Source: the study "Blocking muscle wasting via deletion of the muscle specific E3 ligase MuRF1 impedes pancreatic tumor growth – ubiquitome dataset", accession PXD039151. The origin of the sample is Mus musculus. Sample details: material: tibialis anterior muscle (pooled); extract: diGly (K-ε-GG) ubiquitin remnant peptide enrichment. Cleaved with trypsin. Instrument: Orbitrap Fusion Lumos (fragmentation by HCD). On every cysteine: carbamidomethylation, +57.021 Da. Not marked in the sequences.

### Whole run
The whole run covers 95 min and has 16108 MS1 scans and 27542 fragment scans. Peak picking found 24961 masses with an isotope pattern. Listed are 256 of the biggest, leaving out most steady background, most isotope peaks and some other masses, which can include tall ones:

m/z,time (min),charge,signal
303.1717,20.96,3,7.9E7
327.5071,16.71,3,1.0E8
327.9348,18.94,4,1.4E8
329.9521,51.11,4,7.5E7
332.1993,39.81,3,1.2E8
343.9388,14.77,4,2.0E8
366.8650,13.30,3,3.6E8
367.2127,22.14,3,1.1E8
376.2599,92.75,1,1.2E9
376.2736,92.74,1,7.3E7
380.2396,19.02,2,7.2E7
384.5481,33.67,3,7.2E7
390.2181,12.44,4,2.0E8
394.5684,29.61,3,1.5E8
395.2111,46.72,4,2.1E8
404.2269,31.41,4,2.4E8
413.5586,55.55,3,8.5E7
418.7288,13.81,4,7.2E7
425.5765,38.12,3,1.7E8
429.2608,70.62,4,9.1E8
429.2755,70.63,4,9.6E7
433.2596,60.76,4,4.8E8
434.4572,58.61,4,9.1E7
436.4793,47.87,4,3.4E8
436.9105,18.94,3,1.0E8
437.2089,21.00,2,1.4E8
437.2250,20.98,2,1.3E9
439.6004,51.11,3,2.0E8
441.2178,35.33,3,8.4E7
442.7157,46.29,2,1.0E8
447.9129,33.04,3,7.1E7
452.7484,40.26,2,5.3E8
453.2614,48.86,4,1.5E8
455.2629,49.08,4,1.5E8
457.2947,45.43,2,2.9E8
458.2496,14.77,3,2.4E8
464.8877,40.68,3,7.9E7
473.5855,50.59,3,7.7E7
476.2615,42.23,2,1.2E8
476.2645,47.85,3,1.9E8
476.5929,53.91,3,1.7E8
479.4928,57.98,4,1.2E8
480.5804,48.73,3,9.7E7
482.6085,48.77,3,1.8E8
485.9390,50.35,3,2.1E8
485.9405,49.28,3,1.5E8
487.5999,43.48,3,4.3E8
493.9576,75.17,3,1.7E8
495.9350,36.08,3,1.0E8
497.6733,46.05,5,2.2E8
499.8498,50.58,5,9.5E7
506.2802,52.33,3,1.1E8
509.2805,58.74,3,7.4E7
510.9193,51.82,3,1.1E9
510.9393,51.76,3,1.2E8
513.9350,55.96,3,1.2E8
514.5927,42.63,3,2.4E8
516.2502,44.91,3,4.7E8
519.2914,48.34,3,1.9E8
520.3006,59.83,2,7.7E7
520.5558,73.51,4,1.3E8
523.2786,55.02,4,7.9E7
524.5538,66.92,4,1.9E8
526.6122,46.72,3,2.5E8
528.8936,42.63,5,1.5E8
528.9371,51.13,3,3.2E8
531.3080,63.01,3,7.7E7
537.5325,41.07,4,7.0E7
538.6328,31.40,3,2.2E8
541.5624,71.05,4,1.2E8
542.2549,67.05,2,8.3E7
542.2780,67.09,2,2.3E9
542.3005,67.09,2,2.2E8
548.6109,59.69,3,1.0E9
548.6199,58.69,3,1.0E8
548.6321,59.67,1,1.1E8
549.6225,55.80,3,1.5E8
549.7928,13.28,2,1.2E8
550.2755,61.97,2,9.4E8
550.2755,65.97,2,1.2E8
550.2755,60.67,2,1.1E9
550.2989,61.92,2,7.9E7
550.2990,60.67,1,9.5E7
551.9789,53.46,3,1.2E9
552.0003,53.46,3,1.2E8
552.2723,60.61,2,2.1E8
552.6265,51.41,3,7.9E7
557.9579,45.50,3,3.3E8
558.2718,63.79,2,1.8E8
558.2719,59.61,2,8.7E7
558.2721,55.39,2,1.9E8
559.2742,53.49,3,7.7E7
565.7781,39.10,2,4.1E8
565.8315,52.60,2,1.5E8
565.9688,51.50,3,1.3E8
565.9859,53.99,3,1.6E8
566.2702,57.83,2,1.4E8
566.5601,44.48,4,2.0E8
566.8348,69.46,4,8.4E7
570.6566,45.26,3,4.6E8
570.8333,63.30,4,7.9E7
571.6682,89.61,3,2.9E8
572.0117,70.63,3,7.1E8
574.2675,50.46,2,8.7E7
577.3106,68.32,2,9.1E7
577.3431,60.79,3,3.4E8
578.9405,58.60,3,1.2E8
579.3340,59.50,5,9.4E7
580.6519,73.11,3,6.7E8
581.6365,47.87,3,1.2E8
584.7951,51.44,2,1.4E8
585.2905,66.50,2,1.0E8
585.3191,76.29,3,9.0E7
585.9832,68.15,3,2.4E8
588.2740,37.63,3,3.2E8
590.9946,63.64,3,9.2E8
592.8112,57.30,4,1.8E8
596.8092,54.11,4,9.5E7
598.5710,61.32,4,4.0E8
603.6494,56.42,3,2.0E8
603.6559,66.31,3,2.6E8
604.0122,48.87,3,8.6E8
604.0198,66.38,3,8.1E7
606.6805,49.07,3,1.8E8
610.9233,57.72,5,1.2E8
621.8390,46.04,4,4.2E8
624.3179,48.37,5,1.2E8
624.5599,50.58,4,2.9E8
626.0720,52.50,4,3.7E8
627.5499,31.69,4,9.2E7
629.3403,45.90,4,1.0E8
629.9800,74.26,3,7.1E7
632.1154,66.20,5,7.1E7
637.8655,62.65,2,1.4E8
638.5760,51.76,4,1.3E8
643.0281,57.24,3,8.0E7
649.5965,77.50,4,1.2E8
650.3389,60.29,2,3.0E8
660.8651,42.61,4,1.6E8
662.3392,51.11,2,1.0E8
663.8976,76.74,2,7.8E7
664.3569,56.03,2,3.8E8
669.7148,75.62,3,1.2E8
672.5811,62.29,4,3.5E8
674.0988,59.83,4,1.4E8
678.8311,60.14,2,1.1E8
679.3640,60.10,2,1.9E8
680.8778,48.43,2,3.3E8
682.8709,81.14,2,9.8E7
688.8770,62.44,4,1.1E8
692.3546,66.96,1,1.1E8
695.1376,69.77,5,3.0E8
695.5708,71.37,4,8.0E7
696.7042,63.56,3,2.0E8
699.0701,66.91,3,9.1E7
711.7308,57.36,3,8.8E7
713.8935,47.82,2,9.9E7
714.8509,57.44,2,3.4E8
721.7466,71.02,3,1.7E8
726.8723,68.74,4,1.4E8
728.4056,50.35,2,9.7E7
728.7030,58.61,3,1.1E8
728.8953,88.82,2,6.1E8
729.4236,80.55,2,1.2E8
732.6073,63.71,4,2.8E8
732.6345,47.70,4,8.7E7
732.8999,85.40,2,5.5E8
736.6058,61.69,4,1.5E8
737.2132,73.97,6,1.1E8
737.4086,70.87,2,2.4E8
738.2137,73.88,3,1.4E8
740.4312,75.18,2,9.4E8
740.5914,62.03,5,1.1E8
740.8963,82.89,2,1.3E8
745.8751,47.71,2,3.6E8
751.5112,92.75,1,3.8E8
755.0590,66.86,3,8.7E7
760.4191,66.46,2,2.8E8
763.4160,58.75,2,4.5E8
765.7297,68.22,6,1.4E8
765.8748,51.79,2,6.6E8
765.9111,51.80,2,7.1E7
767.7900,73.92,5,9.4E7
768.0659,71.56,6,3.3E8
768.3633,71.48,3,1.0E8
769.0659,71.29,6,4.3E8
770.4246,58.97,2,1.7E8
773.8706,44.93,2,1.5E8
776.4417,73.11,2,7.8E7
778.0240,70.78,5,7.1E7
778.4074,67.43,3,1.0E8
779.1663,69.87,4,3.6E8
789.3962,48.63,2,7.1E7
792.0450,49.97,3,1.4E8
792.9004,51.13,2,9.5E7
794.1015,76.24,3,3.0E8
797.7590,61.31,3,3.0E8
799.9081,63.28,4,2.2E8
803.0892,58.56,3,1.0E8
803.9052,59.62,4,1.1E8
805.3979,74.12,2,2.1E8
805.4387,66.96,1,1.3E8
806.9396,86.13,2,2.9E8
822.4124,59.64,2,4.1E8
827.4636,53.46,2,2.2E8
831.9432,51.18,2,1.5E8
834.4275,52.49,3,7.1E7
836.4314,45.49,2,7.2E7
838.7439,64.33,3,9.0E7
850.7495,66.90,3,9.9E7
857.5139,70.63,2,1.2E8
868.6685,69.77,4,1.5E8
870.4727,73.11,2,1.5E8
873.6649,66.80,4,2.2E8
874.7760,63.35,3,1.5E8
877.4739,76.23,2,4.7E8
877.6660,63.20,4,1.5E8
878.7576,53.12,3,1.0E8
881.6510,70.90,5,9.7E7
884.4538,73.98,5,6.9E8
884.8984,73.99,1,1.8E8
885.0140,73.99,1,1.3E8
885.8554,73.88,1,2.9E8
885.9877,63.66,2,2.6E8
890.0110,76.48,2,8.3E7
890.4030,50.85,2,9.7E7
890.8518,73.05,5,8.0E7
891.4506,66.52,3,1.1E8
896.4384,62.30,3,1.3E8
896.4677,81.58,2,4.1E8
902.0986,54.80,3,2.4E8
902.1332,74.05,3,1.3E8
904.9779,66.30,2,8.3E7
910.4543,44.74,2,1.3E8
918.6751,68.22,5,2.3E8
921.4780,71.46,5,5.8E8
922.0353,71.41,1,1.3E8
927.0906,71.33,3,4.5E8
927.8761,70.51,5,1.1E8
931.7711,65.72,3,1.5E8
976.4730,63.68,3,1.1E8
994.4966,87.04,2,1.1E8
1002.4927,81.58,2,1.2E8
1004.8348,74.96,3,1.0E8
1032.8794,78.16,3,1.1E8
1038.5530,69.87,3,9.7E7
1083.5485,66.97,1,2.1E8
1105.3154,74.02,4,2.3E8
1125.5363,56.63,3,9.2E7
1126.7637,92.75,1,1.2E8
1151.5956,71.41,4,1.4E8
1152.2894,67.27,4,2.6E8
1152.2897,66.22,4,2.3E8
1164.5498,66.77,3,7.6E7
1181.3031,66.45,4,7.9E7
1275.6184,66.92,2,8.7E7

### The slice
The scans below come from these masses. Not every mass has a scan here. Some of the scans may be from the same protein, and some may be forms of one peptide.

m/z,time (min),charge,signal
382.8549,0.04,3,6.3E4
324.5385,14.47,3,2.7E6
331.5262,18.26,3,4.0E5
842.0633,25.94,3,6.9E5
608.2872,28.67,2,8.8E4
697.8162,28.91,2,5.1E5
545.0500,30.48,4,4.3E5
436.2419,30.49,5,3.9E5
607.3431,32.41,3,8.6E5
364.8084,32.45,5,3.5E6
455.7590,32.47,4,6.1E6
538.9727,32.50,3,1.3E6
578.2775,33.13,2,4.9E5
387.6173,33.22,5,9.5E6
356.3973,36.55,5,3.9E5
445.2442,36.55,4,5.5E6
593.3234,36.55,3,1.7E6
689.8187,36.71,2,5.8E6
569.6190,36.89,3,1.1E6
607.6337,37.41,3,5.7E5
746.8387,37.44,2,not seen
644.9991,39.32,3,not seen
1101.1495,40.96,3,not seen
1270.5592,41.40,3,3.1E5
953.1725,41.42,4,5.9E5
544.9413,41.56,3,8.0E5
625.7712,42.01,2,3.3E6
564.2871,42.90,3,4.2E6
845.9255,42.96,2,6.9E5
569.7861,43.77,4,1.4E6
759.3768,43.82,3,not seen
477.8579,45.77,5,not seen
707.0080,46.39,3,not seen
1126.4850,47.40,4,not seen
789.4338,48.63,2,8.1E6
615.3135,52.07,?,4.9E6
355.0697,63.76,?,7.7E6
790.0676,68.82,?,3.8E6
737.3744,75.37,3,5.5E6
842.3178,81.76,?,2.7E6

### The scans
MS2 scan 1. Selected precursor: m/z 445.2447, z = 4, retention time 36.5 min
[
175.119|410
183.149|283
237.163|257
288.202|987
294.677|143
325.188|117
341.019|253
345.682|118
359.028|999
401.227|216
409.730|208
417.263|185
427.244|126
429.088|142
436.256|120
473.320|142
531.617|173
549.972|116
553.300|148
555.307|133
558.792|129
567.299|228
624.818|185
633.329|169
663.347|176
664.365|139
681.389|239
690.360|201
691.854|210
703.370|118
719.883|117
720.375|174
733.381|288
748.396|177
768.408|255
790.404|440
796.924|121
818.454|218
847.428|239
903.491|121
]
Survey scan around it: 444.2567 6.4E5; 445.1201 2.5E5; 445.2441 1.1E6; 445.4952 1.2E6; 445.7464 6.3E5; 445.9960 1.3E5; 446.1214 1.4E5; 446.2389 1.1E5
Fragment ions: y1 +R = 175.119, y2 +L = 288.202, y6 = 847.428, y10++ = 663.347, y11++ +N = 720.375, b6 = 681.389, b7 +H = 818.454, b7++ = 409.730, b10++ +LSD = 567.299, b11++ +D = 624.818, y12-NH3++ = 768.408, b4-NH3 = 436.256, b6-NH3 = 664.365, b10-NH3++ = 558.792, int. PLN = 325.188, int. PLNID = 553.300, int. PLNIDH = 690.360
Sequence: KPLNIDHLSDDK[GG]LR (99%)
Protein: Troponin T, fast skeletal muscle (Tnnt3, Q9QZ47)

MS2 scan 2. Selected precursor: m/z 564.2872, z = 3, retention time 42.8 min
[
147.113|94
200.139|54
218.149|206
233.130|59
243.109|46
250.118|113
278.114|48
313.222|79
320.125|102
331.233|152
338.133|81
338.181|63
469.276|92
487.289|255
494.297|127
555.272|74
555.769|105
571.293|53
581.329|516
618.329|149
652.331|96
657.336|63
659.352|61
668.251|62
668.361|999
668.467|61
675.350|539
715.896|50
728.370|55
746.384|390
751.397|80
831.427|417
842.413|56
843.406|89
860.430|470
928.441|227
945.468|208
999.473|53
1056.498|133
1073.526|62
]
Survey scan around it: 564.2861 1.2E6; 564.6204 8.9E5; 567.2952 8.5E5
Fragment ions: y1 +K = 147.113, y2 +A = 218.149, y3 +L = 331.233, y4 +Y = 494.297, y5 +S = 581.329, y6 +S = 668.361, y7 +Y = 831.427, y8 +N = 945.468, y10 +GA = 1073.526, b2 +KA = 200.139, b3 +L = 313.222, b5 +SS = 487.289, b6 +M = 618.329, b7 +G = 675.350, b7++ = 338.181, b8 +A = 746.384, b9 +N = 860.430, b11++ +YS = 555.769, y8-NH3 = 928.441, y9-NH3 = 999.473, y10-NH3 = 1056.498, b5-H2O = 469.276, b7-H2O = 657.336, b8-H2O = 728.370, b9-H2O = 842.413, b9-NH3 = 843.406, int. GAN = 243.109, int. NY-CO = 250.118, int. NY = 278.114, int. YSS-H2O = 320.125, int. YSS = 338.133
Sequence: KALSSMGANYSSYLAK (99%)
Protein: Troponin T, fast skeletal muscle (Tnnt3, Q9QZ47)

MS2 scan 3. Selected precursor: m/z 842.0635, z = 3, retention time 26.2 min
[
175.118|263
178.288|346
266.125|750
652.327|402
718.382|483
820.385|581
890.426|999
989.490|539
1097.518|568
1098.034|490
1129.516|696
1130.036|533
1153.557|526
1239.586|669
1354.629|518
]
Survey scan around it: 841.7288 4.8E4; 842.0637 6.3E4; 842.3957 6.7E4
Fragment ions: none made
Sequence: unidentified

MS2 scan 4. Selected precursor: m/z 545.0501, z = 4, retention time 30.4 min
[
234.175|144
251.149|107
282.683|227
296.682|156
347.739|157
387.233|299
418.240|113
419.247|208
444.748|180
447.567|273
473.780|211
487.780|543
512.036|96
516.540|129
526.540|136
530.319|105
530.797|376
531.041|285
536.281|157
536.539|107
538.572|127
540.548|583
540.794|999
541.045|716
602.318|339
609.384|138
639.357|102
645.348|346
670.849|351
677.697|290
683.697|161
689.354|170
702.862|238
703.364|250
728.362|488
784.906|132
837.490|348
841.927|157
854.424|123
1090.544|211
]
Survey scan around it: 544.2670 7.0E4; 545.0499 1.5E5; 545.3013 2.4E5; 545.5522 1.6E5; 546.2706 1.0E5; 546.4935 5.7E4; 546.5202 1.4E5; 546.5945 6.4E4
Fragment ions: y3 +RDK = 418.240, y5++ +K[GG]L = 387.233, y6++ +D = 444.748, y8 +SD = 1090.544, y9++ +L = 602.318, y10++ +H = 670.849, y10+++ = 447.567, y11++ +D = 728.362, y12++ +I = 784.906, y13++ +N = 841.927, b5 = 609.384, b7 +ID = 837.490, b7++ = 419.247, b8++ +H = 487.780, b11++ +LSD = 645.348, b12++ +D = 702.862, b15+++ +K[GG]LR = 639.357, b16+++ +D = 677.697, b5-NH3++ = 296.682, parent-H2O++++ = 540.548, parent-NH3++++ = 540.794, int. HL = 251.149, parent-NH3++++ 13C = 541.045, b12++ 13C = 703.364
Sequence: RKPLNIDHLSDDK[GG]LRDK (95%)
Protein: Troponin T, fast skeletal muscle (Tnnt3, Q9QZ47)

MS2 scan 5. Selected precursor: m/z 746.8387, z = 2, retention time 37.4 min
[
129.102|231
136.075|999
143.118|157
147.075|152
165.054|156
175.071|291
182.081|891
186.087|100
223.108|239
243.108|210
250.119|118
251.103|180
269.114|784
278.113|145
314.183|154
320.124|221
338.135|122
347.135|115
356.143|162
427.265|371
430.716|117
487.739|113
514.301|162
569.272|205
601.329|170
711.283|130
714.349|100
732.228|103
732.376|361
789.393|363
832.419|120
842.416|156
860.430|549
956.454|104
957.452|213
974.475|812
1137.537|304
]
Fragment ions: y1 +Y = 182.081, y2 +S = 269.114, y3 +S = 356.143, b2 +K[GG]A = 314.183, b3 +L = 427.265, b4 +S = 514.301, b5 +S = 601.329, b6 +M = 732.376, b7 +G = 789.393, b8 +A = 860.430, b8++ = 430.716, b9 +N = 974.475, b9++ = 487.739, b10 +Y = 1137.537, b10++ = 569.272, y2-H2O = 251.103, y3-H2O = 338.135, b6-H2O = 714.349, b8-H2O = 842.416, b9-H2O = 956.454, b9-NH3 = 957.452, int. SS-CO = 147.075, int. SS = 175.071, int. AN = 186.087, int. GAN = 243.108, int. NY-CO = 250.119, int. NY = 278.113, imm. Y = 136.075
Sequence: K[GG]ALSSMGANYSSY (99%)
Protein: Troponin T, fast skeletal muscle (Tnnt3, Q9QZ47)

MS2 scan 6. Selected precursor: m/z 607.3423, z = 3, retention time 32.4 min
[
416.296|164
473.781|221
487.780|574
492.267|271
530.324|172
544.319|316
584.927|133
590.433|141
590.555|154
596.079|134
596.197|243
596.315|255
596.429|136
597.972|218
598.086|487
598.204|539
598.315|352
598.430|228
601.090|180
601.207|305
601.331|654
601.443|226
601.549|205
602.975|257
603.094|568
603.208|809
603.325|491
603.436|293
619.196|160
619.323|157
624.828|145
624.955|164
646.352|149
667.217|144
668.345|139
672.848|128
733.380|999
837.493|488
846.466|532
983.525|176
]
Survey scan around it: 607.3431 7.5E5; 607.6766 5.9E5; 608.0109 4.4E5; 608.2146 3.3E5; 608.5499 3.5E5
Compared with scan 4, this peptide measures about 357.17 Da lighter. The peaks in common include scan 4's b7 and b8++. Shifted by that mass, divided by the ion's charge: that scan's y8 to 733.380 (y6 here), y10++ to 492.267 (y8++ here).
Fragment ions: y3 +KLR = 416.296, y5 +DD = 646.352, y6 +S = 733.380, y7 +L = 846.466, y8 +H = 983.525, y8++ = 492.267, b7 = 837.493, b8++ +H = 487.780, b9++ +L = 544.319
Sequence: RKPLNIDHLSDDKLR (90%)
Protein: Troponin T, fast skeletal muscle (Tnnt3, Q9QZ47)

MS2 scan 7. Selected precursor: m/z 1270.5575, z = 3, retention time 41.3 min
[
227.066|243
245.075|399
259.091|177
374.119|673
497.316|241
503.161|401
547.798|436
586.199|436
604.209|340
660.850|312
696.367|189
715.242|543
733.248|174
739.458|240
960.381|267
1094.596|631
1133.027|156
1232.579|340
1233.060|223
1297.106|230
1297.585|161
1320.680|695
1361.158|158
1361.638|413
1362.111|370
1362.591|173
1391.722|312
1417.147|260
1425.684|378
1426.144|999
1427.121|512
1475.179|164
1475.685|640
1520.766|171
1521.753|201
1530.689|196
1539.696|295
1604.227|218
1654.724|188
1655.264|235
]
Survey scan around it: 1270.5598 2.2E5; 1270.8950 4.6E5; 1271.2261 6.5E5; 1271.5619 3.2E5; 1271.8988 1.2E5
Fragment ions: y4 = 497.316, y5 +K[GG] = 739.458, y8 +PEE = 1094.596, y8++ = 547.798, y10 +PE = 1320.680, y10++ = 660.850, y11 +A = 1391.722, y11++ = 696.367, y12 +E = 1520.766, y24++ = 1475.179, b2 +[Acetyl]-SD = 245.075, b3 +E = 374.119, b4 +E = 503.161, b5 +T = 604.209, b6 +E = 733.248, b8 +QV = 960.381, y23-NH3++ = 1417.147, y25-NH3++ = 1530.689, b2-H2O = 227.066, b5-H2O = 586.199, b6-H2O = 715.242, int. EE = 259.091
Sequence: [Acetyl]-SDEETEQVEEEAQEEEVQEEAPEPEEK[GG]PRPK (90%)
Protein: a variant or close relative of Troponin T, fast skeletal muscle (Tnnt3, Q9QZ47)

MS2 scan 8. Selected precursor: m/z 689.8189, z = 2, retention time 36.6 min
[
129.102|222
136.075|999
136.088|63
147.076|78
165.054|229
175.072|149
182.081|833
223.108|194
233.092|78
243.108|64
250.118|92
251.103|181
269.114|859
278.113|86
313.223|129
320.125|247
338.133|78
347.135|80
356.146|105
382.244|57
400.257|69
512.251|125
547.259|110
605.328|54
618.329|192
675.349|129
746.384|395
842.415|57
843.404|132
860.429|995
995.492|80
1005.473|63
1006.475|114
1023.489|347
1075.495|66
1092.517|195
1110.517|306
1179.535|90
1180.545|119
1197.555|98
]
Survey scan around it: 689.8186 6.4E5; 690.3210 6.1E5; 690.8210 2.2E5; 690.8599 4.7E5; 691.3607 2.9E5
Relative to scan 5, this peptide measures about 114.04 Da lighter. Shared peaks include that scan's y1, y2 and y3. Moved by the same mass: scan 5's b3 to 313.223, b4 to 400.257, b6 to 618.329, b7 to 675.349, b8 to 746.384.
Fragment ions: y1 +Y = 182.081, y2 +S = 269.114, y3 +S = 356.146, b3 +KAL = 313.223, b4 +S = 400.257, b6 +SM = 618.329, b7 +G = 675.349, b8 +A = 746.384, b9 +N = 860.429, b10 +Y = 1023.489, b10++ = 512.251, b11 +S = 1110.517, b12 +S = 1197.555, y2-H2O = 251.103, y3-H2O = 338.133, b4-H2O = 382.244, b9-H2O = 842.415, b9-NH3 = 843.404, b10-H2O = 1005.473, b10-NH3 = 1006.475, b11-H2O = 1092.517, b11-NH3++ = 547.259, b12-H2O = 1179.535, b12-NH3 = 1180.545, a10 = 995.492, int. SS-CO = 147.076, int. SS = 175.072, int. GAN = 243.108, int. NY-CO = 250.118, int. NY = 278.113, int. SMGA = 347.135, imm. Y = 136.075
Sequence: KALSSMGANYSSY (99%)
Protein: Troponin T, fast skeletal muscle (Tnnt3, Q9QZ47)

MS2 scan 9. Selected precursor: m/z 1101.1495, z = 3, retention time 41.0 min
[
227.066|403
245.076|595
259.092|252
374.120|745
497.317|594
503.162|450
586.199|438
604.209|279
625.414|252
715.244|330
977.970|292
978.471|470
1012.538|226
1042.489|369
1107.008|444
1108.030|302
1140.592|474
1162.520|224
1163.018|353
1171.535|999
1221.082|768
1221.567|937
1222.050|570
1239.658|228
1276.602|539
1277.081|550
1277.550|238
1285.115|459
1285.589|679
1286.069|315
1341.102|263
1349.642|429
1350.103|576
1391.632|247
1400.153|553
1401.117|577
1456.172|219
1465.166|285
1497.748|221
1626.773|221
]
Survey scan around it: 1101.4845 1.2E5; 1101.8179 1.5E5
Fragment ions: y4 = 497.317, y5 +K = 625.414, y8 +EEE = 1012.538, y9 +Q = 1140.592, y10 +V = 1239.658, y12 +EE = 1497.748, y13 +E = 1626.773, y16++ +AQE = 977.970, y17++ +E = 1042.489, y18++ +E = 1107.008, y19++ +E = 1171.535, y20++ +V = 1221.082, y21++ +Q = 1285.115, y23++ +TE = 1400.153, b2 +[Acetyl]-SD = 245.076, b3 +E = 374.120, b4 +E = 503.162, b5 +T = 604.209, y19-H2O++ = 1162.520, y19-NH3++ = 1163.018, y21-NH3++ = 1276.602, y22-NH3++ = 1341.102, y23-NH3++ = 1391.632, b2-H2O = 227.066, b5-H2O = 586.199, b6-H2O = 715.244, int. EE = 259.092, y16++ 13C = 978.471
Sequence: [Acetyl]-SDEETEQVEEEAQEEEEVQEEEKPRPK (99%)
Protein: a variant or close relative of Troponin T, fast skeletal muscle (Tnnt3, Q9QZ47)

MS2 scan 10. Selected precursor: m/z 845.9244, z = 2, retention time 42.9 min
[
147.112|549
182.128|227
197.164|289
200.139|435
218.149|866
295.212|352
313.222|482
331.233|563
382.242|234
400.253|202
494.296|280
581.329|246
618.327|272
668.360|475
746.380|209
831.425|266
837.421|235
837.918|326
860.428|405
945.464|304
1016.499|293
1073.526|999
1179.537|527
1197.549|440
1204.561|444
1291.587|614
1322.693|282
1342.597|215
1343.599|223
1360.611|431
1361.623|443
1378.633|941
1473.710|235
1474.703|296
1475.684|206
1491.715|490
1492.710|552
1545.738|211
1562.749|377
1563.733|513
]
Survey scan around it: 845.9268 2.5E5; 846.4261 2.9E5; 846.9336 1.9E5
Same neutral mass as scan 2, in a different charge state and at about the same time. Recurring here: scan 2's y2, y3, y4, y5, y6, y7, y8 and y10.
Fragment ions: y1 +K = 147.112, y2 +A = 218.149, y3 +L = 331.233, y4 +Y = 494.296, y5 +S = 581.329, y6 +S = 668.360, y7 +Y = 831.425, y8 +N = 945.464, y9 +A = 1016.499, y10 +G = 1073.526, y11 +M = 1204.561, y12 +S = 1291.587, y13 +S = 1378.633, y14 +L = 1491.715, y15 +A = 1562.749, b2 +KA = 200.139, b3 +L = 313.222, b4 +S = 400.253, b6 +SM = 618.327, b8 +GA = 746.380, b9 +N = 860.428, b12 +YSS = 1197.549, b13 +Y = 1360.611, b14 +L = 1473.710, y14-NH3 = 1474.703, y15-NH3 = 1545.738, b2-H2O = 182.128, b3-H2O = 295.212, b4-H2O = 382.242, b12-H2O = 1179.537, b13-H2O = 1342.597, b13-NH3 = 1343.599, parent-NH3++ = 837.421, parent-NH3++ 13C = 837.918, b13 13C = 1361.623, y14 13C = 1492.710
Sequence: KALSSMGANYSSYLAK (99%)
Protein: Troponin T, fast skeletal muscle (Tnnt3, Q9QZ47)

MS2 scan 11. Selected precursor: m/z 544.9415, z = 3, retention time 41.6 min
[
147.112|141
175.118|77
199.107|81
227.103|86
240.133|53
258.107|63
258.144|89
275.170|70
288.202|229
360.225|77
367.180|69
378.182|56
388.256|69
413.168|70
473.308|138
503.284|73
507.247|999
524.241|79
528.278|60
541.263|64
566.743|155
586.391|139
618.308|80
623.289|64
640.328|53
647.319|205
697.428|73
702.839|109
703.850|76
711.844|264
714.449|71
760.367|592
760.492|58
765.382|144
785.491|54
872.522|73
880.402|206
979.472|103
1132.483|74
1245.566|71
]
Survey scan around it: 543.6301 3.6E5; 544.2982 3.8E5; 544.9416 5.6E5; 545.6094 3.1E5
Fragment ions: y1 +K = 147.112, y2 +Q = 275.170, y3 +I = 388.256, y4 +D = 503.284, y5 +D = 618.308, y6 +F = 765.382, y7 +D = 880.402, y8 +V = 979.472, y11++ +GEK = 647.319, y12++ +E = 711.844, y13++ +P = 760.367, y13+++ = 507.247, b11 = 1245.566, b11++ = 623.289, y2-NH3 = 258.144, y12-H2O++ = 702.839, int. PE-CO = 199.107, int. PE = 227.103, int. PEGE = 413.168, int. PEGEK = 541.263, int. PEGEKV = 640.328
Sequence: IPEGEKVDFDDIQK (99%)
Protein: Troponin T, fast skeletal muscle (Tnnt3, Q9QZ47)

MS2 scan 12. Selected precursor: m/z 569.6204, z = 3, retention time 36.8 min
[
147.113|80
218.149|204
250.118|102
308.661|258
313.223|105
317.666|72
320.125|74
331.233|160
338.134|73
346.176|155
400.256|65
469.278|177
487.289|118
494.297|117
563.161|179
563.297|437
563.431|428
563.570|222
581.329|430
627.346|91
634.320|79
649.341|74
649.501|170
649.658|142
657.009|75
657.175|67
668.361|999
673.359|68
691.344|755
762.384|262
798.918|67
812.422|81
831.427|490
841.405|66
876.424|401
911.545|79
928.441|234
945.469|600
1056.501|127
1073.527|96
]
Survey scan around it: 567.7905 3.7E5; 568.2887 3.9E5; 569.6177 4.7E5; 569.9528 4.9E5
Relative to scan 2, this peptide measures about 16.00 Da heavier. Recurring here: scan 2's y2, y3, y4, y5, y6, y7, y8 and y10. Shifted by that mass, divided by the ion's charge: that scan's b6 to 634.320, b7 to 691.344, b7++ to 346.176, b8 to 762.384, b9 to 876.424.
Fragment ions: y1 +K = 147.113, y2 +A = 218.149, y3 +L = 331.233, y4 +Y = 494.297, y5 +S = 581.329, y6 +S = 668.361, y7 +Y = 831.427, y8 +N = 945.469, y10 +GA = 1073.527, b3 +KAL = 313.223, b4 +S = 400.256, b5 +S = 487.289, b6 +M[Oxidation] = 634.320, b6++ = 317.666, b7 +G = 691.344, b7++ = 346.176, b8 +A = 762.384, b9 +N = 876.424, y8-NH3 = 928.441, y10-NH3 = 1056.501, b5-H2O = 469.278, b6-H2O++ = 308.661, b7-CH4SO = 627.346, b9-CH4SO = 812.422, int. YSS-H2O = 320.125, int. YSS = 338.134
Sequence: KALSSM[Oxidation]GANYSSYLAK (99%)
Protein: Troponin T, fast skeletal muscle (Tnnt3, Q9QZ47)

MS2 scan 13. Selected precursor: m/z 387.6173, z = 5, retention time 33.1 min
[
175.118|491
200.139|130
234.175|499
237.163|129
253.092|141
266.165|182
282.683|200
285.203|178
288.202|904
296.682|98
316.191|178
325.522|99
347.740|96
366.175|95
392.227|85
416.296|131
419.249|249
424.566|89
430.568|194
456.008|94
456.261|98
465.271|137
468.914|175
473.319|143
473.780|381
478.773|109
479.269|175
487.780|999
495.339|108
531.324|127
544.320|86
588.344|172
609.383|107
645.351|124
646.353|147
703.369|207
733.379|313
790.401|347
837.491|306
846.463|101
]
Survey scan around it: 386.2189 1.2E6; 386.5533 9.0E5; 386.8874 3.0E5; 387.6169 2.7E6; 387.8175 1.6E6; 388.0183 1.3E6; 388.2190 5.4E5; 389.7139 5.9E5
Compared with scan 6, the neutral mass is about 114.05 Da heavier. The peaks in common include scan 6's b7, b8++ and b9++.
Fragment ions: y1 +R = 175.118, y2 +L = 288.202, b2 +RK = 285.203, b4 +PL = 495.339, b5 +N = 609.383, b7 +ID = 837.491, b7++ = 419.249, b8++ +H = 487.780, b8+++ = 325.522, b9++ +L = 544.320, b10+++ +S = 392.227, b11++ +D = 645.351, b11+++ = 430.568, b12+++ +D = 468.914, b5-NH3++ = 296.682, b8-H2O++ = 478.773, b8-NH3++ = 479.269, int. DH = 253.092, int. IDH = 366.175
Sequence: RKPLNIDHLSDDK[GG]LR (60%); RK[GG]PLNIDHLSDDKLR (35%)
Protein: Troponin T, fast skeletal muscle (Tnnt3, Q9QZ47)

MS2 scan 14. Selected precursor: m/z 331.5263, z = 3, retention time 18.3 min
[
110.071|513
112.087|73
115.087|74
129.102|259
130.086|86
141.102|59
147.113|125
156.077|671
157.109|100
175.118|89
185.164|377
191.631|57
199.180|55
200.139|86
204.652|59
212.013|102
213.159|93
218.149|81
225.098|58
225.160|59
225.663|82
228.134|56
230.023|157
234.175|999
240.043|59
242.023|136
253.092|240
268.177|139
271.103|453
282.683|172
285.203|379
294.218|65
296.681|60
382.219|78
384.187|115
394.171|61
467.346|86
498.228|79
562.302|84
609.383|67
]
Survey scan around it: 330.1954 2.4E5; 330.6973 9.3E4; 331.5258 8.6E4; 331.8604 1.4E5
Fragment ions: y1 +H = 156.077, y2 +D = 271.103, y3 +I = 384.187, y4 +N = 498.228, b2 +RK = 285.203, b3++ +P = 191.631, b5 +LN = 609.383, y2-H2O = 253.092, b2-NH3 = 268.177, b5-NH3++ = 296.681, int. LN-CO = 200.139, int. LN = 228.134, imm. H = 110.071, imm. R-NH3 = 112.087
Sequence: RKPLNIDH (99%)
Protein: Troponin T, fast skeletal muscle (Tnnt3, Q9QZ47)

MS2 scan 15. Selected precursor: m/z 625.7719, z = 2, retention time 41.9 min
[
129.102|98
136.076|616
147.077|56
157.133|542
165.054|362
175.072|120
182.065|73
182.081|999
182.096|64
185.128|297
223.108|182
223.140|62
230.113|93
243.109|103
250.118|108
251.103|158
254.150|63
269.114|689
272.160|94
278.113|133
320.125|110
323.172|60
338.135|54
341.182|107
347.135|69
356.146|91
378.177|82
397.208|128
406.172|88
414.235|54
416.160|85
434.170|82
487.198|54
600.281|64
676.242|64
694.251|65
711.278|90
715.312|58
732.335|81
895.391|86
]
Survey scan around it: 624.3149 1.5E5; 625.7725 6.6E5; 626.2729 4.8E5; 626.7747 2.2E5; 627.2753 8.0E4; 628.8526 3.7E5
Relative to scan 8, the neutral mass is about 128.09 Da lighter. Shared peaks include scan 8's y1, y2 and y3. Moved by the same mass: that scan's b3 to 185.128 (b2 here), b4 to 272.160 (b3 here), b9 to 732.335 (b8 here), b10 to 895.391 (b9 here).
Fragment ions: y1 +Y = 182.081, y2 +S = 269.114, y3 +S = 356.146, b2 +AL = 185.128, b3 +S = 272.160, b8 = 732.335, b9 +Y = 895.391, y2-H2O = 251.103, y3-H2O = 338.135, b3-H2O = 254.150, b4-H2O = 341.182, b7-H2O = 600.281, b8-NH3 = 715.312, a2 = 157.133, int. SS-CO = 147.077, int. SS = 175.072, int. GAN = 243.109, int. NY-CO = 250.118, int. NY = 278.113, int. SMGA = 347.135, int. GANY = 406.172, imm. Y = 136.076
Sequence: ALSSMGANYSSY (99%)
Protein: Troponin T, fast skeletal muscle (Tnnt3, Q9QZ47)

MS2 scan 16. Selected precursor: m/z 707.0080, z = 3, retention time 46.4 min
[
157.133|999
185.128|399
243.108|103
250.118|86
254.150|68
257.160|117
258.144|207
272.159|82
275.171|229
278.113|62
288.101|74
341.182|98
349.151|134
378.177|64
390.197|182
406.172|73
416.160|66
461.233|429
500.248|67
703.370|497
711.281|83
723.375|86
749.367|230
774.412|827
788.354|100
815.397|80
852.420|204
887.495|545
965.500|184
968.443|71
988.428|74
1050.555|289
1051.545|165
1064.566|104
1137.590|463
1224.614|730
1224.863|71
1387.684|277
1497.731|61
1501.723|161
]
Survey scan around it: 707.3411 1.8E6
Compared with scan 15, this peptide measures about 868.47 Da heavier. Recurring here: scan 15's b2 and b3. Shifted by that mass: scan 15's y1 to 1050.555 (y8 here), y2 to 1137.590 (y9 here), y3 to 1224.614 (y10 here).
Fragment ions: y2 +QK = 275.171, y3 +D = 390.197, y4 +A = 461.233, y5 +K[GG] = 703.370, y6 +A = 774.412, y7 +L = 887.495, y8 +Y = 1050.555, y9 +S = 1137.590, y10 +S = 1224.614, y11 +Y = 1387.684, y12 +N = 1501.723, y14++ +GA = 815.397, b2 +AL = 185.128, b3 +S = 272.159, y2-H2O = 257.160, y2-NH3 = 258.144, b3-H2O = 254.150, b4-H2O = 341.182, a2 = 157.133, int. GAN = 243.108, int. NY-CO = 250.118, int. NY = 278.113, int. ANY = 349.151, int. GANY = 406.172, int. AK[GG]AD = 500.248
Sequence: ALSSMGANYSSYLAK[GG]ADQK (99%)
Protein: Troponin T, fast skeletal muscle (Tnnt3, Q9QZ47)

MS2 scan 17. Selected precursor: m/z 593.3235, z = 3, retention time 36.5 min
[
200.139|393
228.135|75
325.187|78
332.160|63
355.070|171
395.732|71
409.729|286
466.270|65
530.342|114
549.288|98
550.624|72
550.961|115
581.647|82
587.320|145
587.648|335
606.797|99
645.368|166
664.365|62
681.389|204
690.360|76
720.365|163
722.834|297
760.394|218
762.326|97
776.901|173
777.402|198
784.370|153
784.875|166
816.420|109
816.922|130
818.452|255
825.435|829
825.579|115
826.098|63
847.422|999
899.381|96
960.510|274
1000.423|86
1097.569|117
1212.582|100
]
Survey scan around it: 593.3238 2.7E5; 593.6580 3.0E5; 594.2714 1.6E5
Same neutral mass as scan 1, at another charge and at about the same time. Recurring here: that scan's b6, b7, b7++, y6 and y11++.
Fragment ions: y3 +K[GG]LR = 530.342, y4 +D = 645.368, y5 +D = 760.394, y6 +S = 847.422, y7 +L = 960.510, y8 +H = 1097.569, y8++ = 549.288, y9++ +D = 606.797, y11++ +NI = 720.365, y12++ +L = 776.901, y13++ +P = 825.435, y13+++ = 550.624, b6 = 681.389, b7 +H = 818.452, b7++ = 409.729, b8++ +L = 466.270, y13-H2O++ = 816.420, y13-NH3++ = 816.922, b6-NH3 = 664.365, parent-H2O+++ = 587.320, parent-NH3+++ = 587.648, int. LN-CO = 200.139, int. LN = 228.135, int. PLN = 325.187, int. PLNIDH = 690.360, y13+++ 13C = 550.961, y12++ 13C = 777.402
Sequence: KPLNIDHLSDDK[GG]LR (99%)
Protein: Troponin T, fast skeletal muscle (Tnnt3, Q9QZ47)

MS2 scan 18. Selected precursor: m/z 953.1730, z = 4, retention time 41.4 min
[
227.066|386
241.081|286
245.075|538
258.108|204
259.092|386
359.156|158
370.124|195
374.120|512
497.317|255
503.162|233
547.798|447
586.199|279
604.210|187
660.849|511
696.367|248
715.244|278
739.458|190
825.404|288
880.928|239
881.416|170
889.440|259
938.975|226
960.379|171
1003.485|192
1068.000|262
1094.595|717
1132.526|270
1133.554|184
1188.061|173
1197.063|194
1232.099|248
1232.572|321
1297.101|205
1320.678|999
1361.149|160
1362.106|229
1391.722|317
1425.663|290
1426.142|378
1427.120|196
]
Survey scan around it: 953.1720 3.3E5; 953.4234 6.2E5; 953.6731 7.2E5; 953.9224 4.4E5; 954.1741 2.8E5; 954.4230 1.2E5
The same neutral mass as scan 7, at another charge and at about the same time. Shared peaks include that scan's y4, y5, y8, y8++, y10, y10++, y11 and y11++.
Fragment ions: y4 = 497.317, y5 +K[GG] = 739.458, y8 +PEE = 1094.595, y8++ = 547.798, y10 +PE = 1320.678, y10++ = 660.849, y11 +A = 1391.722, y11++ = 696.367, y13++ +EE = 825.404, y14++ +Q = 889.440, y15++ +V = 938.975, y16++ +E = 1003.485, y17++ +E = 1068.000, y18++ +E = 1132.526, y20++ +AQ = 1232.099, y22++ +EE = 1361.149, y23++ +E = 1425.663, b2 +[Acetyl]-SD = 245.075, b3 +E = 374.120, b4 +E = 503.162, b5 +T = 604.210, b8 +EQV = 960.379, y14-NH3++ = 880.928, y19-NH3++ = 1188.061, b2-H2O = 227.066, b5-H2O = 586.199, b6-H2O = 715.244, int. EE-H2O = 241.081, int. EQ = 258.108, int. EE = 259.092, int. TEQ = 359.156
Sequence: [Acetyl]-SDEETEQVEEEAQEEEVQEEAPEPEEK[GG]PRPK (99%)
Protein: a variant or close relative of Troponin T, fast skeletal muscle (Tnnt3, Q9QZ47)

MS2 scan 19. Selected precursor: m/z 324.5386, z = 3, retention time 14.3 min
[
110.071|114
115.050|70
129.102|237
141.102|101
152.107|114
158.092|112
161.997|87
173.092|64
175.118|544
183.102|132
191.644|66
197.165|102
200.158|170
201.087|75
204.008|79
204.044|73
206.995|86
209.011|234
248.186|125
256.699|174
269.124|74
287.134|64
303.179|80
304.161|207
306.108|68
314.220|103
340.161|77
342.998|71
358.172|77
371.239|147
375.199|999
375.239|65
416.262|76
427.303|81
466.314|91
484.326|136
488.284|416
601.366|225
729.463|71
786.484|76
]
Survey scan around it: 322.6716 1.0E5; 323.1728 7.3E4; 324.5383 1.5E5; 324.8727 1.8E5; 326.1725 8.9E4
Fragment ions: y1 +R = 175.118, y2 +E = 304.161, y3 +A = 375.199, y4 +L = 488.284, y5 +I = 601.366, b2 +KK[GG] = 371.239, b3 +I = 484.326, y1-NH3 = 158.092, y2-NH3 = 287.134, y3-NH3 = 358.172, b3-H2O = 466.314, int. AE-CO = 173.092, int. AE = 201.087
Sequence: KK[GG]ILAER (60%); K[GG]KILAER (35%)
Protein: Troponin T, fast skeletal muscle (Tnnt3, Q9QZ47) (or a close relative)

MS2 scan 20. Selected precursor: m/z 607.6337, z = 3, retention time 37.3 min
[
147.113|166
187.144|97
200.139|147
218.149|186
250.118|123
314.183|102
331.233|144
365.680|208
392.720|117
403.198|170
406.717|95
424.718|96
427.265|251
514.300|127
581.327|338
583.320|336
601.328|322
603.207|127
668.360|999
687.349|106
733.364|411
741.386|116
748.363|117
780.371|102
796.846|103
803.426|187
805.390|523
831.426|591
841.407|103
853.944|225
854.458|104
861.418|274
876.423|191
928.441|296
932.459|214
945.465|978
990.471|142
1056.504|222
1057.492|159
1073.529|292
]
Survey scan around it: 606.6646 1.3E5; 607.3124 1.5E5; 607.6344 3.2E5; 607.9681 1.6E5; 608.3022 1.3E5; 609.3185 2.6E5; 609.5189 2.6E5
Relative to scan 12, the neutral mass is about 114.04 Da heavier. Shared peaks include that scan's y1, y2, y3, y5, y6, y7, y8 and y10. Moved by the same mass: scan 12's b3 to 427.265, b4 to 514.300, b5 to 601.328, b6 to 748.363, b7 to 805.390.
Fragment ions: y1 +K = 147.113, y2 +A = 218.149, y3 +L = 331.233, y5 +SY = 581.327, y6 +S = 668.360, y7 +Y = 831.426, y8 +N = 945.465, y10 +GA = 1073.529, b2 +K[GG]A = 314.183, b3 +L = 427.265, b4 +S = 514.300, b5 +S = 601.328, b6 +M[Oxidation] = 748.363, b7 +G = 805.390, b7++ = 403.198, b8 +A = 876.423, b9 +N = 990.471, y2-H2O = 200.139, y8-NH3 = 928.441, y10-NH3 = 1056.504, b5-H2O = 583.320, b6-H2O++ = 365.680, b7-CH4SO = 741.386
Sequence: K[GG]ALSSM[Oxidation]GANYSSYLAK (99%)
Protein: Troponin T, fast skeletal muscle (Tnnt3, Q9QZ47)

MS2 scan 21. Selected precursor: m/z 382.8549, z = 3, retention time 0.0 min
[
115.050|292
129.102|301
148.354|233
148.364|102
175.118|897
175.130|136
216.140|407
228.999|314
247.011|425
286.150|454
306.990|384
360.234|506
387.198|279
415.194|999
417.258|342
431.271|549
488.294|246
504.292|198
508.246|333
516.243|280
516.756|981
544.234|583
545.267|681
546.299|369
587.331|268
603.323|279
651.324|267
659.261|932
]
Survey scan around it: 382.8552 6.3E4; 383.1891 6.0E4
Fragment ions: y1 +R = 175.118, y2 +K[GG] = 417.258, y3 +A = 488.294, y4 +D = 603.323, b2 +RE = 286.150, b3 +E = 415.194, b4 +E = 544.234, b5 +D = 659.261, a3 = 387.198, a4 = 516.243
Sequence: REEEDAK[GG]R (99%)
Protein: Troponin T, fast skeletal muscle (Tnnt3, Q9QZ47)

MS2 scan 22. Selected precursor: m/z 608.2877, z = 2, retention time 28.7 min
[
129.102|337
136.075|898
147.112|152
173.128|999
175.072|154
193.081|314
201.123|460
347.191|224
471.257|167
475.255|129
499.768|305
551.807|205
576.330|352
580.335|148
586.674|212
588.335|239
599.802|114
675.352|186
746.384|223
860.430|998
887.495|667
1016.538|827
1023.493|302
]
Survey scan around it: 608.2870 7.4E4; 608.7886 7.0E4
Compared with scan 8, the neutral mass is about 163.06 Da lighter. Recurring here: scan 8's b7, b8, b9 and b10. Shifted by that mass: scan 8's y3 to 193.081 (y2 here).
Fragment ions: y2 +SS = 193.081, b7 = 675.352, b8 +A = 746.384, b9 +N = 860.430, b10 +Y = 1023.493, y2-H2O = 175.072, imm. Y = 136.075
Sequence: KALSSMGANYSS (90%)
Protein: Troponin T, fast skeletal muscle (Tnnt3, Q9QZ47)

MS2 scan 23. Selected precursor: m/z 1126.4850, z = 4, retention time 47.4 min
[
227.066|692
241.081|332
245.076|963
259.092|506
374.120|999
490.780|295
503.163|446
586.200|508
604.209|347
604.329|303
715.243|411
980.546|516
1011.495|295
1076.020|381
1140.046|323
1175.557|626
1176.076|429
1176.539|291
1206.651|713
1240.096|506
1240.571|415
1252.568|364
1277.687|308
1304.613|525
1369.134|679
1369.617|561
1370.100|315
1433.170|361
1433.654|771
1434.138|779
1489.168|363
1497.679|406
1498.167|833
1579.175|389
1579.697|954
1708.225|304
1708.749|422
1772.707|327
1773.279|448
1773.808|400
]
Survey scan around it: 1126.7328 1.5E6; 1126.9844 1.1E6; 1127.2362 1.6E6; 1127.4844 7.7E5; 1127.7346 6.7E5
Fragment ions: y8 = 980.546, y8++ = 490.780, y10 +PE = 1206.651, y11 +A = 1277.687, y24++ = 1433.170, y25++ +E = 1497.679, y26++ +Y = 1579.175, b2 +[Acetyl]-SD = 245.076, b3 +E = 374.120, b4 +E = 503.163, b5 +T = 604.209, y25-NH3++ = 1489.168, b2-H2O = 227.066, b5-H2O = 586.200, b6-H2O = 715.243
Sequence: [Acetyl]-SDEETEQVEEQYEEEEEAQEEEVQEEAPEPEEKPRPK (90%)
Protein: a variant or close relative of Troponin T, fast skeletal muscle (Tnnt3, Q9QZ47)

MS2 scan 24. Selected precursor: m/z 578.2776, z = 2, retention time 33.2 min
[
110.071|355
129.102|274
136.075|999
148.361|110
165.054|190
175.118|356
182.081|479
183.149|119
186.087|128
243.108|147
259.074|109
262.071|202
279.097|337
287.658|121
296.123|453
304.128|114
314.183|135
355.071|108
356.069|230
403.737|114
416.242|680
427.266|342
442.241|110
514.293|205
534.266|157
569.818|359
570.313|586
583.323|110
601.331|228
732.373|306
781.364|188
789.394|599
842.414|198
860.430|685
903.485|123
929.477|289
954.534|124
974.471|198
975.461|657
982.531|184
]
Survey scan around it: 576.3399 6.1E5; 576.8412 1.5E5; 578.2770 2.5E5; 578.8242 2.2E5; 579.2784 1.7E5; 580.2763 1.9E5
Compared with scan 5, the neutral mass is about 337.12 Da lighter. Shared peaks include that scan's b3, b4, b5, b6, b7, b8, b9 and y1.
Fragment ions: y1 +Y = 182.081, y2 +N = 296.123, b2 +K[GG]A = 314.183, b3 +L = 427.266, b4 +S = 514.293, b5 +S = 601.331, b6 +M = 732.373, b7 +G = 789.394, b8 +A = 860.430, b9 +N = 974.471, y2-NH3 = 279.097, b5-H2O = 583.323, b8-H2O = 842.414, int. AN = 186.087, int. GAN = 243.108, imm. Y = 136.075
Sequence: K[GG]ALSSMGANY (99%)
Protein: Troponin T, fast skeletal muscle (Tnnt3, Q9QZ47)

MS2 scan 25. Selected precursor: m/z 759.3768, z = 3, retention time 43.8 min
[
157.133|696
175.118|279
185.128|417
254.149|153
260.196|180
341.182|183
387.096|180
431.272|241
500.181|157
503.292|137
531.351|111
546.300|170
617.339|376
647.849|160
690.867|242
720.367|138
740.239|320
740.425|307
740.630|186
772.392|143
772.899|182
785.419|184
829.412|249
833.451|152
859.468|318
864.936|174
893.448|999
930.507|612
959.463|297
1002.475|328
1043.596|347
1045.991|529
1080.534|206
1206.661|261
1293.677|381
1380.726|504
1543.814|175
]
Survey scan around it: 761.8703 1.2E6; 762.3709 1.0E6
Fragment ions: y1 +R = 175.118, y3 +QK = 431.272, y4 +D = 546.300, y5 +A = 617.339, y6 +K[GG] = 859.468, y7 +A = 930.507, y8 +L = 1043.596, y9 +Y = 1206.661, y10 +S = 1293.677, y11 +S = 1380.726, y11++ = 690.867, y12 +Y = 1543.814, y12++ = 772.392, y13++ +N = 829.412, y14++ +A = 864.936, y15++ +G = 893.448, y17++ +SM = 1002.475, y18++ +S = 1045.991, b2 +AL = 185.128, b3-H2O = 254.149, b4-H2O = 341.182, a2 = 157.133, y12++ 13C = 772.899
Sequence: ALSSMGANYSSYLAK[GG]ADQKR isolated at M+1 (99%)
Protein: Troponin T, fast skeletal muscle (Tnnt3, Q9QZ47)

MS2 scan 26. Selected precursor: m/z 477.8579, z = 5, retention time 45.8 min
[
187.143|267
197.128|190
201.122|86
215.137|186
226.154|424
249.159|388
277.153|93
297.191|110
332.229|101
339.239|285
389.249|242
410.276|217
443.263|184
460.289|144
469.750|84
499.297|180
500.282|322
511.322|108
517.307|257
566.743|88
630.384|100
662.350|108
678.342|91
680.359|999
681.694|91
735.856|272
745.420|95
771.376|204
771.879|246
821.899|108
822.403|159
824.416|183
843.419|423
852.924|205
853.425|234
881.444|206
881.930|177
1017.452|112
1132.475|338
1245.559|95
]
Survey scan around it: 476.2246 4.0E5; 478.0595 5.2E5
Fragment ions: y2 +K[GG]K = 389.249, y3 +Q = 517.307, y4 +I = 630.384, y5 +D = 745.420, y14++ = 881.444, b2 +LT = 215.137, b5 +APK = 511.322, y3-H2O = 499.297, y3-NH3 = 500.282, y6-NH3 = 843.419, b2-H2O = 197.128, a2 = 187.143, int. APK = 297.191, int. PKI = 339.239, int. APKI = 410.276
Sequence: LTAPKIPEGEKVDFDDIQK[GG]K (85%)
Protein: Troponin T, fast skeletal muscle (Tnnt3, Q9QZ47)

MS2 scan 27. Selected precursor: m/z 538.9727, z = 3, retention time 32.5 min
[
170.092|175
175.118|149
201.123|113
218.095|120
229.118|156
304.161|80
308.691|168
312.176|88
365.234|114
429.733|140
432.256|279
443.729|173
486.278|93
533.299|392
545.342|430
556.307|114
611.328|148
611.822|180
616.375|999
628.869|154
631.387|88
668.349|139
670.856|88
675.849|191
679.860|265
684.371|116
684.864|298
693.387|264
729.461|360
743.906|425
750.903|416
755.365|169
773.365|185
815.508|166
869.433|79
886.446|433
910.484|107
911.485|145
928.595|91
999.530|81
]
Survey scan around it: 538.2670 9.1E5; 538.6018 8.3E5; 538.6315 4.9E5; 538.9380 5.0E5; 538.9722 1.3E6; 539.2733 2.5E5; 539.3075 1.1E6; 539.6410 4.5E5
Fragment ions: y1 +R = 175.118, y2 +E = 304.161, y3 +K = 432.256, y4 +L = 545.342, y5 +A = 616.375, y5++ = 308.691, y6 +I = 729.461, y6++ = 365.234, y11++ = 679.860, y12++ +K = 743.906, b6 = 773.365, b7 +L = 886.446, b7++ = 443.729, b8 +I = 999.530, y11-H2O++ = 670.856, b7-NH3 = 869.433, parent-NH3+++ = 533.299
Sequence: KKEEEELIALKER (99%)
Protein: Troponin T, fast skeletal muscle (Tnnt3, Q9QZ47)

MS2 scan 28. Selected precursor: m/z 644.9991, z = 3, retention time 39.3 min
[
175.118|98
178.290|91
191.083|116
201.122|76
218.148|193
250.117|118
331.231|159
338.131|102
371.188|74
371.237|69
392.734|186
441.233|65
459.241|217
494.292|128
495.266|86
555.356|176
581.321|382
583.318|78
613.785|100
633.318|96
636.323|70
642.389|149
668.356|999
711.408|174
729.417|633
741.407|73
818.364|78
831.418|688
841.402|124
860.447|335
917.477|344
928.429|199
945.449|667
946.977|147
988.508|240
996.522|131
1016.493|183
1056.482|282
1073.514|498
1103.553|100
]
Relative to scan 20, the neutral mass is about 112.10 Da heavier. The peaks in common include that scan's y2, y3, y5, y6, y7, y8 and y10. Moved by the same mass, divided by the ion's charge: scan 20's b6 to 860.447 (b7 here), b7 to 917.477 (b8 here), b7++ to 459.241 (b8++ here), b8 to 988.508 (b9 here).
Fragment ions: y2 +AK = 218.148, y3 +L = 331.231, y4 +Y = 494.292, y5 +S = 581.321, y6 +S = 668.356, y7 +Y = 831.418, y8 +N = 945.449, y9 +A = 1016.493, y10 +G = 1073.514, b2 +KK[GG] = 371.237, b4 +AL = 555.356, b5 +S = 642.389, b6 +S = 729.417, b7 +M = 860.447, b8 +G = 917.477, b8++ = 459.241, b9 +A = 988.508, b11++ +NY = 633.318, y2-NH3 = 201.122, y8-NH3 = 928.429, y10-NH3 = 1056.482, b6-H2O = 711.408, int. YSS = 338.131
Sequence: KK[GG]ALSSMGANYSSYLAK (75%); K[GG]KALSSMGANYSSYLAK (25%)
Protein: Troponin T, fast skeletal muscle (Tnnt3, Q9QZ47)

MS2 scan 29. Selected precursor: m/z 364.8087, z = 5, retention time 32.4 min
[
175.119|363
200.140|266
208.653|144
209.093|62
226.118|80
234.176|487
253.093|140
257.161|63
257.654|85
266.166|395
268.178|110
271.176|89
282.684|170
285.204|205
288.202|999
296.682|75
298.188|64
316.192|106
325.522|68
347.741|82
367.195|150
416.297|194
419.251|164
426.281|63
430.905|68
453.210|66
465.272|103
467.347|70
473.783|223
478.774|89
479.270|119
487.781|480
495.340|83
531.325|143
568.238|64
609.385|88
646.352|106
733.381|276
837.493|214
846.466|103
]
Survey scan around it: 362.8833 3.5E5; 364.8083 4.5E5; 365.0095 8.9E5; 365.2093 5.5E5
The same neutral mass as scan 6, in a different charge state and at about the same time. Recurring here: that scan's b7, b8++, y3, y5, y6 and y7.
Fragment ions: y1 +R = 175.119, y2 +L = 288.202, y3 +K = 416.297, y3++ = 208.653, y4 +D = 531.325, y4++ = 266.166, y5 +D = 646.352, y6 +S = 733.381, y6++ = 367.195, y7 +L = 846.466, b2 +RK = 285.204, b4 +PL = 495.340, b5 +N = 609.385, b7 +ID = 837.493, b7++ = 419.251, b8++ +H = 487.781, b8+++ = 325.522, y2-NH3 = 271.176, y3-NH3++ = 200.140, y4-H2O++ = 257.161, y4-NH3++ = 257.654, b2-NH3 = 268.178, b5-NH3++ = 296.682, b8-H2O++ = 478.774, b8-NH3++ = 479.270, a4 = 467.347, int. DH = 253.093, int. DHLS = 453.210
Sequence: RKPLNIDHLSDDKLR (99%)
Protein: Troponin T, fast skeletal muscle (Tnnt3, Q9QZ47)

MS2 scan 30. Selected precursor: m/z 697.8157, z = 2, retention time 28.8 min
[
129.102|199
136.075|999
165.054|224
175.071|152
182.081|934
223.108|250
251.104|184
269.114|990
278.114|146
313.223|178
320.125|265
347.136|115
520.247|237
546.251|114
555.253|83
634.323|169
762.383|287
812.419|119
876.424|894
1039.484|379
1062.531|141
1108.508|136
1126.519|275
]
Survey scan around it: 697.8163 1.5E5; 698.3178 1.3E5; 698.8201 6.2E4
Against scan 8, the neutral mass is about 15.99 Da heavier. Recurring here: scan 8's b3, y1 and y2. Moved by the same mass, divided by the ion's charge: scan 8's b6 to 634.323, b8 to 762.383, b9 to 876.424, b10 to 1039.484, b10++ to 520.247.
Fragment ions: y1 +Y = 182.081, y2 +S = 269.114, b3 +KAL = 313.223, b6 +SSM[Oxidation] = 634.323, b8 +GA = 762.383, b9 +N = 876.424, b10 +Y = 1039.484, b10++ = 520.247, b11 +S = 1126.519, y2-H2O = 251.104, b11-H2O = 1108.508, b11-NH3++ = 555.253, int. SS = 175.071, int. NY = 278.114, imm. Y = 136.075
Sequence: KALSSM[Oxidation]GANYSSY (99%)
Protein: Troponin T, fast skeletal muscle (Tnnt3, Q9QZ47)

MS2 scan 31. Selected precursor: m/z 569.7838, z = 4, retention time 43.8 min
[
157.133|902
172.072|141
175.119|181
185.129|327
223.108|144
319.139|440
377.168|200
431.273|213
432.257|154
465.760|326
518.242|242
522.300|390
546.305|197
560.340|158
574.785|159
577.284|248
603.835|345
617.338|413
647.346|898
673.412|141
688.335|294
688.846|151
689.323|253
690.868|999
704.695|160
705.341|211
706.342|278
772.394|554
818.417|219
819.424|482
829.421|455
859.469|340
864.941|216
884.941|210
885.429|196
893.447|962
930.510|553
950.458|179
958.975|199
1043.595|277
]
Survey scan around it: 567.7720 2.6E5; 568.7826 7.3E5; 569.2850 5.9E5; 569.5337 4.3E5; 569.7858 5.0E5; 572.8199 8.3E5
Fragment ions: y1 +R = 175.119, y3 +QK = 431.273, y4 +D = 546.305, y5 +A = 617.338, y6 +K[GG] = 859.469, y7 +A = 930.510, y7++ = 465.760, y8 +L = 1043.595, y8++ = 522.300, y9++ +Y = 603.835, y10++ +S = 647.346, y11++ +S = 690.868, y12++ +Y = 772.394, y13++ +N = 829.421, y14++ +A = 864.941, y15++ +G = 893.447, y16++ +M = 958.975, b2 +AL = 185.129, y15-NH3++ = 884.941, y16-NH3++ = 950.458, a2 = 157.133
Sequence: ALSSMGANYSSYLAK[GG]ADQKR isolated at M+1 (99%)
Protein: Troponin T, fast skeletal muscle (Tnnt3, Q9QZ47)

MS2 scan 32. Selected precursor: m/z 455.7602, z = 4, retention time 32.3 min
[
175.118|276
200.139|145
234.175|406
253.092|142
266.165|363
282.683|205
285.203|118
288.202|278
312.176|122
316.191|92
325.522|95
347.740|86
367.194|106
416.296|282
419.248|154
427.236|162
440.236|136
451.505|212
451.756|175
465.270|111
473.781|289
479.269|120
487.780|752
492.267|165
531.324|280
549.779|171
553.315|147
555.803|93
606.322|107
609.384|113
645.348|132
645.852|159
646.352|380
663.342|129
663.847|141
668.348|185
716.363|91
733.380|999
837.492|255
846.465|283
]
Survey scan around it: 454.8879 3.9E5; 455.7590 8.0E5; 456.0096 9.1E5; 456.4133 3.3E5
Same neutral mass as scan 29, at another charge and at about the same time. Shared peaks include scan 29's y2, y3, y4, y4++, y5, y6, y6++ and y7.
Fragment ions: y1 +R = 175.118, y2 +L = 288.202, y3 +K = 416.296, y4 +D = 531.324, y4++ = 266.165, y5 +D = 646.352, y6 +S = 733.380, y6++ = 367.194, y7 +L = 846.465, y8++ +H = 492.267, y9++ +D = 549.779, y10++ +I = 606.322, y11++ +N = 663.342, b2 +RK = 285.203, b5 +PLN = 609.384, b7 +ID = 837.492, b7++ = 419.248, b8++ +H = 487.780, b8+++ = 325.522, b11++ +LSD = 645.348, y3-NH3++ = 200.139, y6-NH3 = 716.363, b8-NH3++ = 479.269, parent-NH3++++ = 451.505, int. DH = 253.092, parent-NH3++++ 13C = 451.756, b11++ 13C = 645.852, y11++ 13C = 663.847
Sequence: RKPLNIDHLSDDKLR (99%)
Protein: Troponin T, fast skeletal muscle (Tnnt3, Q9QZ47)

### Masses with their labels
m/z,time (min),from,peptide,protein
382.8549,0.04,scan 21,REEEDAK[GG]R,Tnnt3
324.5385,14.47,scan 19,KK[GG]ILAER (site uncertain),Tnnt3 (or a close relative)
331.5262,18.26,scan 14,RKPLNIDH,Tnnt3
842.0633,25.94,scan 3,unlabelled,-
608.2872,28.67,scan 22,KALSSMGANYSS,Tnnt3
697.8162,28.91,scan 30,KALSSM[Oxidation]GANYSSY,Tnnt3
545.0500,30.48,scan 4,RKPLNIDHLSDDK[GG]LRDK,Tnnt3
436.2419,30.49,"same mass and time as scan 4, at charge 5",RKPLNIDHLSDDK[GG]LRDK,Tnnt3
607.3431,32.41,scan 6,RKPLNIDHLSDDKLR,Tnnt3
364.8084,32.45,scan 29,RKPLNIDHLSDDKLR,Tnnt3
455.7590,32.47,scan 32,RKPLNIDHLSDDKLR,Tnnt3
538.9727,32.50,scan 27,KKEEEELIALKER,Tnnt3
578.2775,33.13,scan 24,K[GG]ALSSMGANY,Tnnt3
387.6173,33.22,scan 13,RKPLNIDHLSDDK[GG]LR (site uncertain),Tnnt3
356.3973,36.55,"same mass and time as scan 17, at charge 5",KPLNIDHLSDDK[GG]LR,Tnnt3
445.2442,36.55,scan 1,KPLNIDHLSDDK[GG]LR,Tnnt3
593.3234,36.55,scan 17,KPLNIDHLSDDK[GG]LR,Tnnt3
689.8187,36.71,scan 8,KALSSMGANYSSY,Tnnt3
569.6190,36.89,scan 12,KALSSM[Oxidation]GANYSSYLAK,Tnnt3
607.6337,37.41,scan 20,K[GG]ALSSM[Oxidation]GANYSSYLAK,Tnnt3
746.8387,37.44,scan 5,K[GG]ALSSMGANYSSY,Tnnt3
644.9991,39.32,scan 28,KK[GG]ALSSMGANYSSYLAK (site uncertain),Tnnt3
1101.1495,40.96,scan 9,[Acetyl]-SDEETEQVEEEAQEEEEVQEEEKPRPK,a variant or close relative of Tnnt3
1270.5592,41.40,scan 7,[Acetyl]-SDEETEQVEEEAQEEEVQEEAPEPEEK[GG]PRPK,a variant or close relative of Tnnt3
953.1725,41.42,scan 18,[Acetyl]-SDEETEQVEEEAQEEEVQEEAPEPEEK[GG]PRPK,a variant or close relative of Tnnt3
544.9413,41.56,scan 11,IPEGEKVDFDDIQK,Tnnt3
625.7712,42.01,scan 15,ALSSMGANYSSY,Tnnt3
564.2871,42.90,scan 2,KALSSMGANYSSYLAK,Tnnt3
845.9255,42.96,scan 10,KALSSMGANYSSYLAK,Tnnt3
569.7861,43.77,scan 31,ALSSMGANYSSYLAK[GG]ADQKR isolated at M+1,Tnnt3
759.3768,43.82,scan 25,ALSSMGANYSSYLAK[GG]ADQKR isolated at M+1,Tnnt3
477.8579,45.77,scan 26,LTAPKIPEGEKVDFDDIQK[GG]K,Tnnt3
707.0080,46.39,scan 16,ALSSMGANYSSYLAK[GG]ADQK,Tnnt3
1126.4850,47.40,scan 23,[Acetyl]-SDEETEQVEEQYEEEEEAQEEEVQEEAPEPEEKPRPK,a variant or close relative of Tnnt3
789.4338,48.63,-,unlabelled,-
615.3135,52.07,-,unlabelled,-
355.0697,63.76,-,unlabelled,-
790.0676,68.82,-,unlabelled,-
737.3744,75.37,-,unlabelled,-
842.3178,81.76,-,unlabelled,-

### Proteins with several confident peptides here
- Scans 1, 2, 4, 5, 6, 7, 8, 9, 10, 11, 12, 13, 14, 15, 16, 17, 18, 19, 20, 21, 22, 23, 24, 25, 26, 27, 28, 29, 30, 31 and 32: 20 peptides of Troponin T, fast skeletal muscle (Tnnt3, Q9QZ47) or of its close relatives.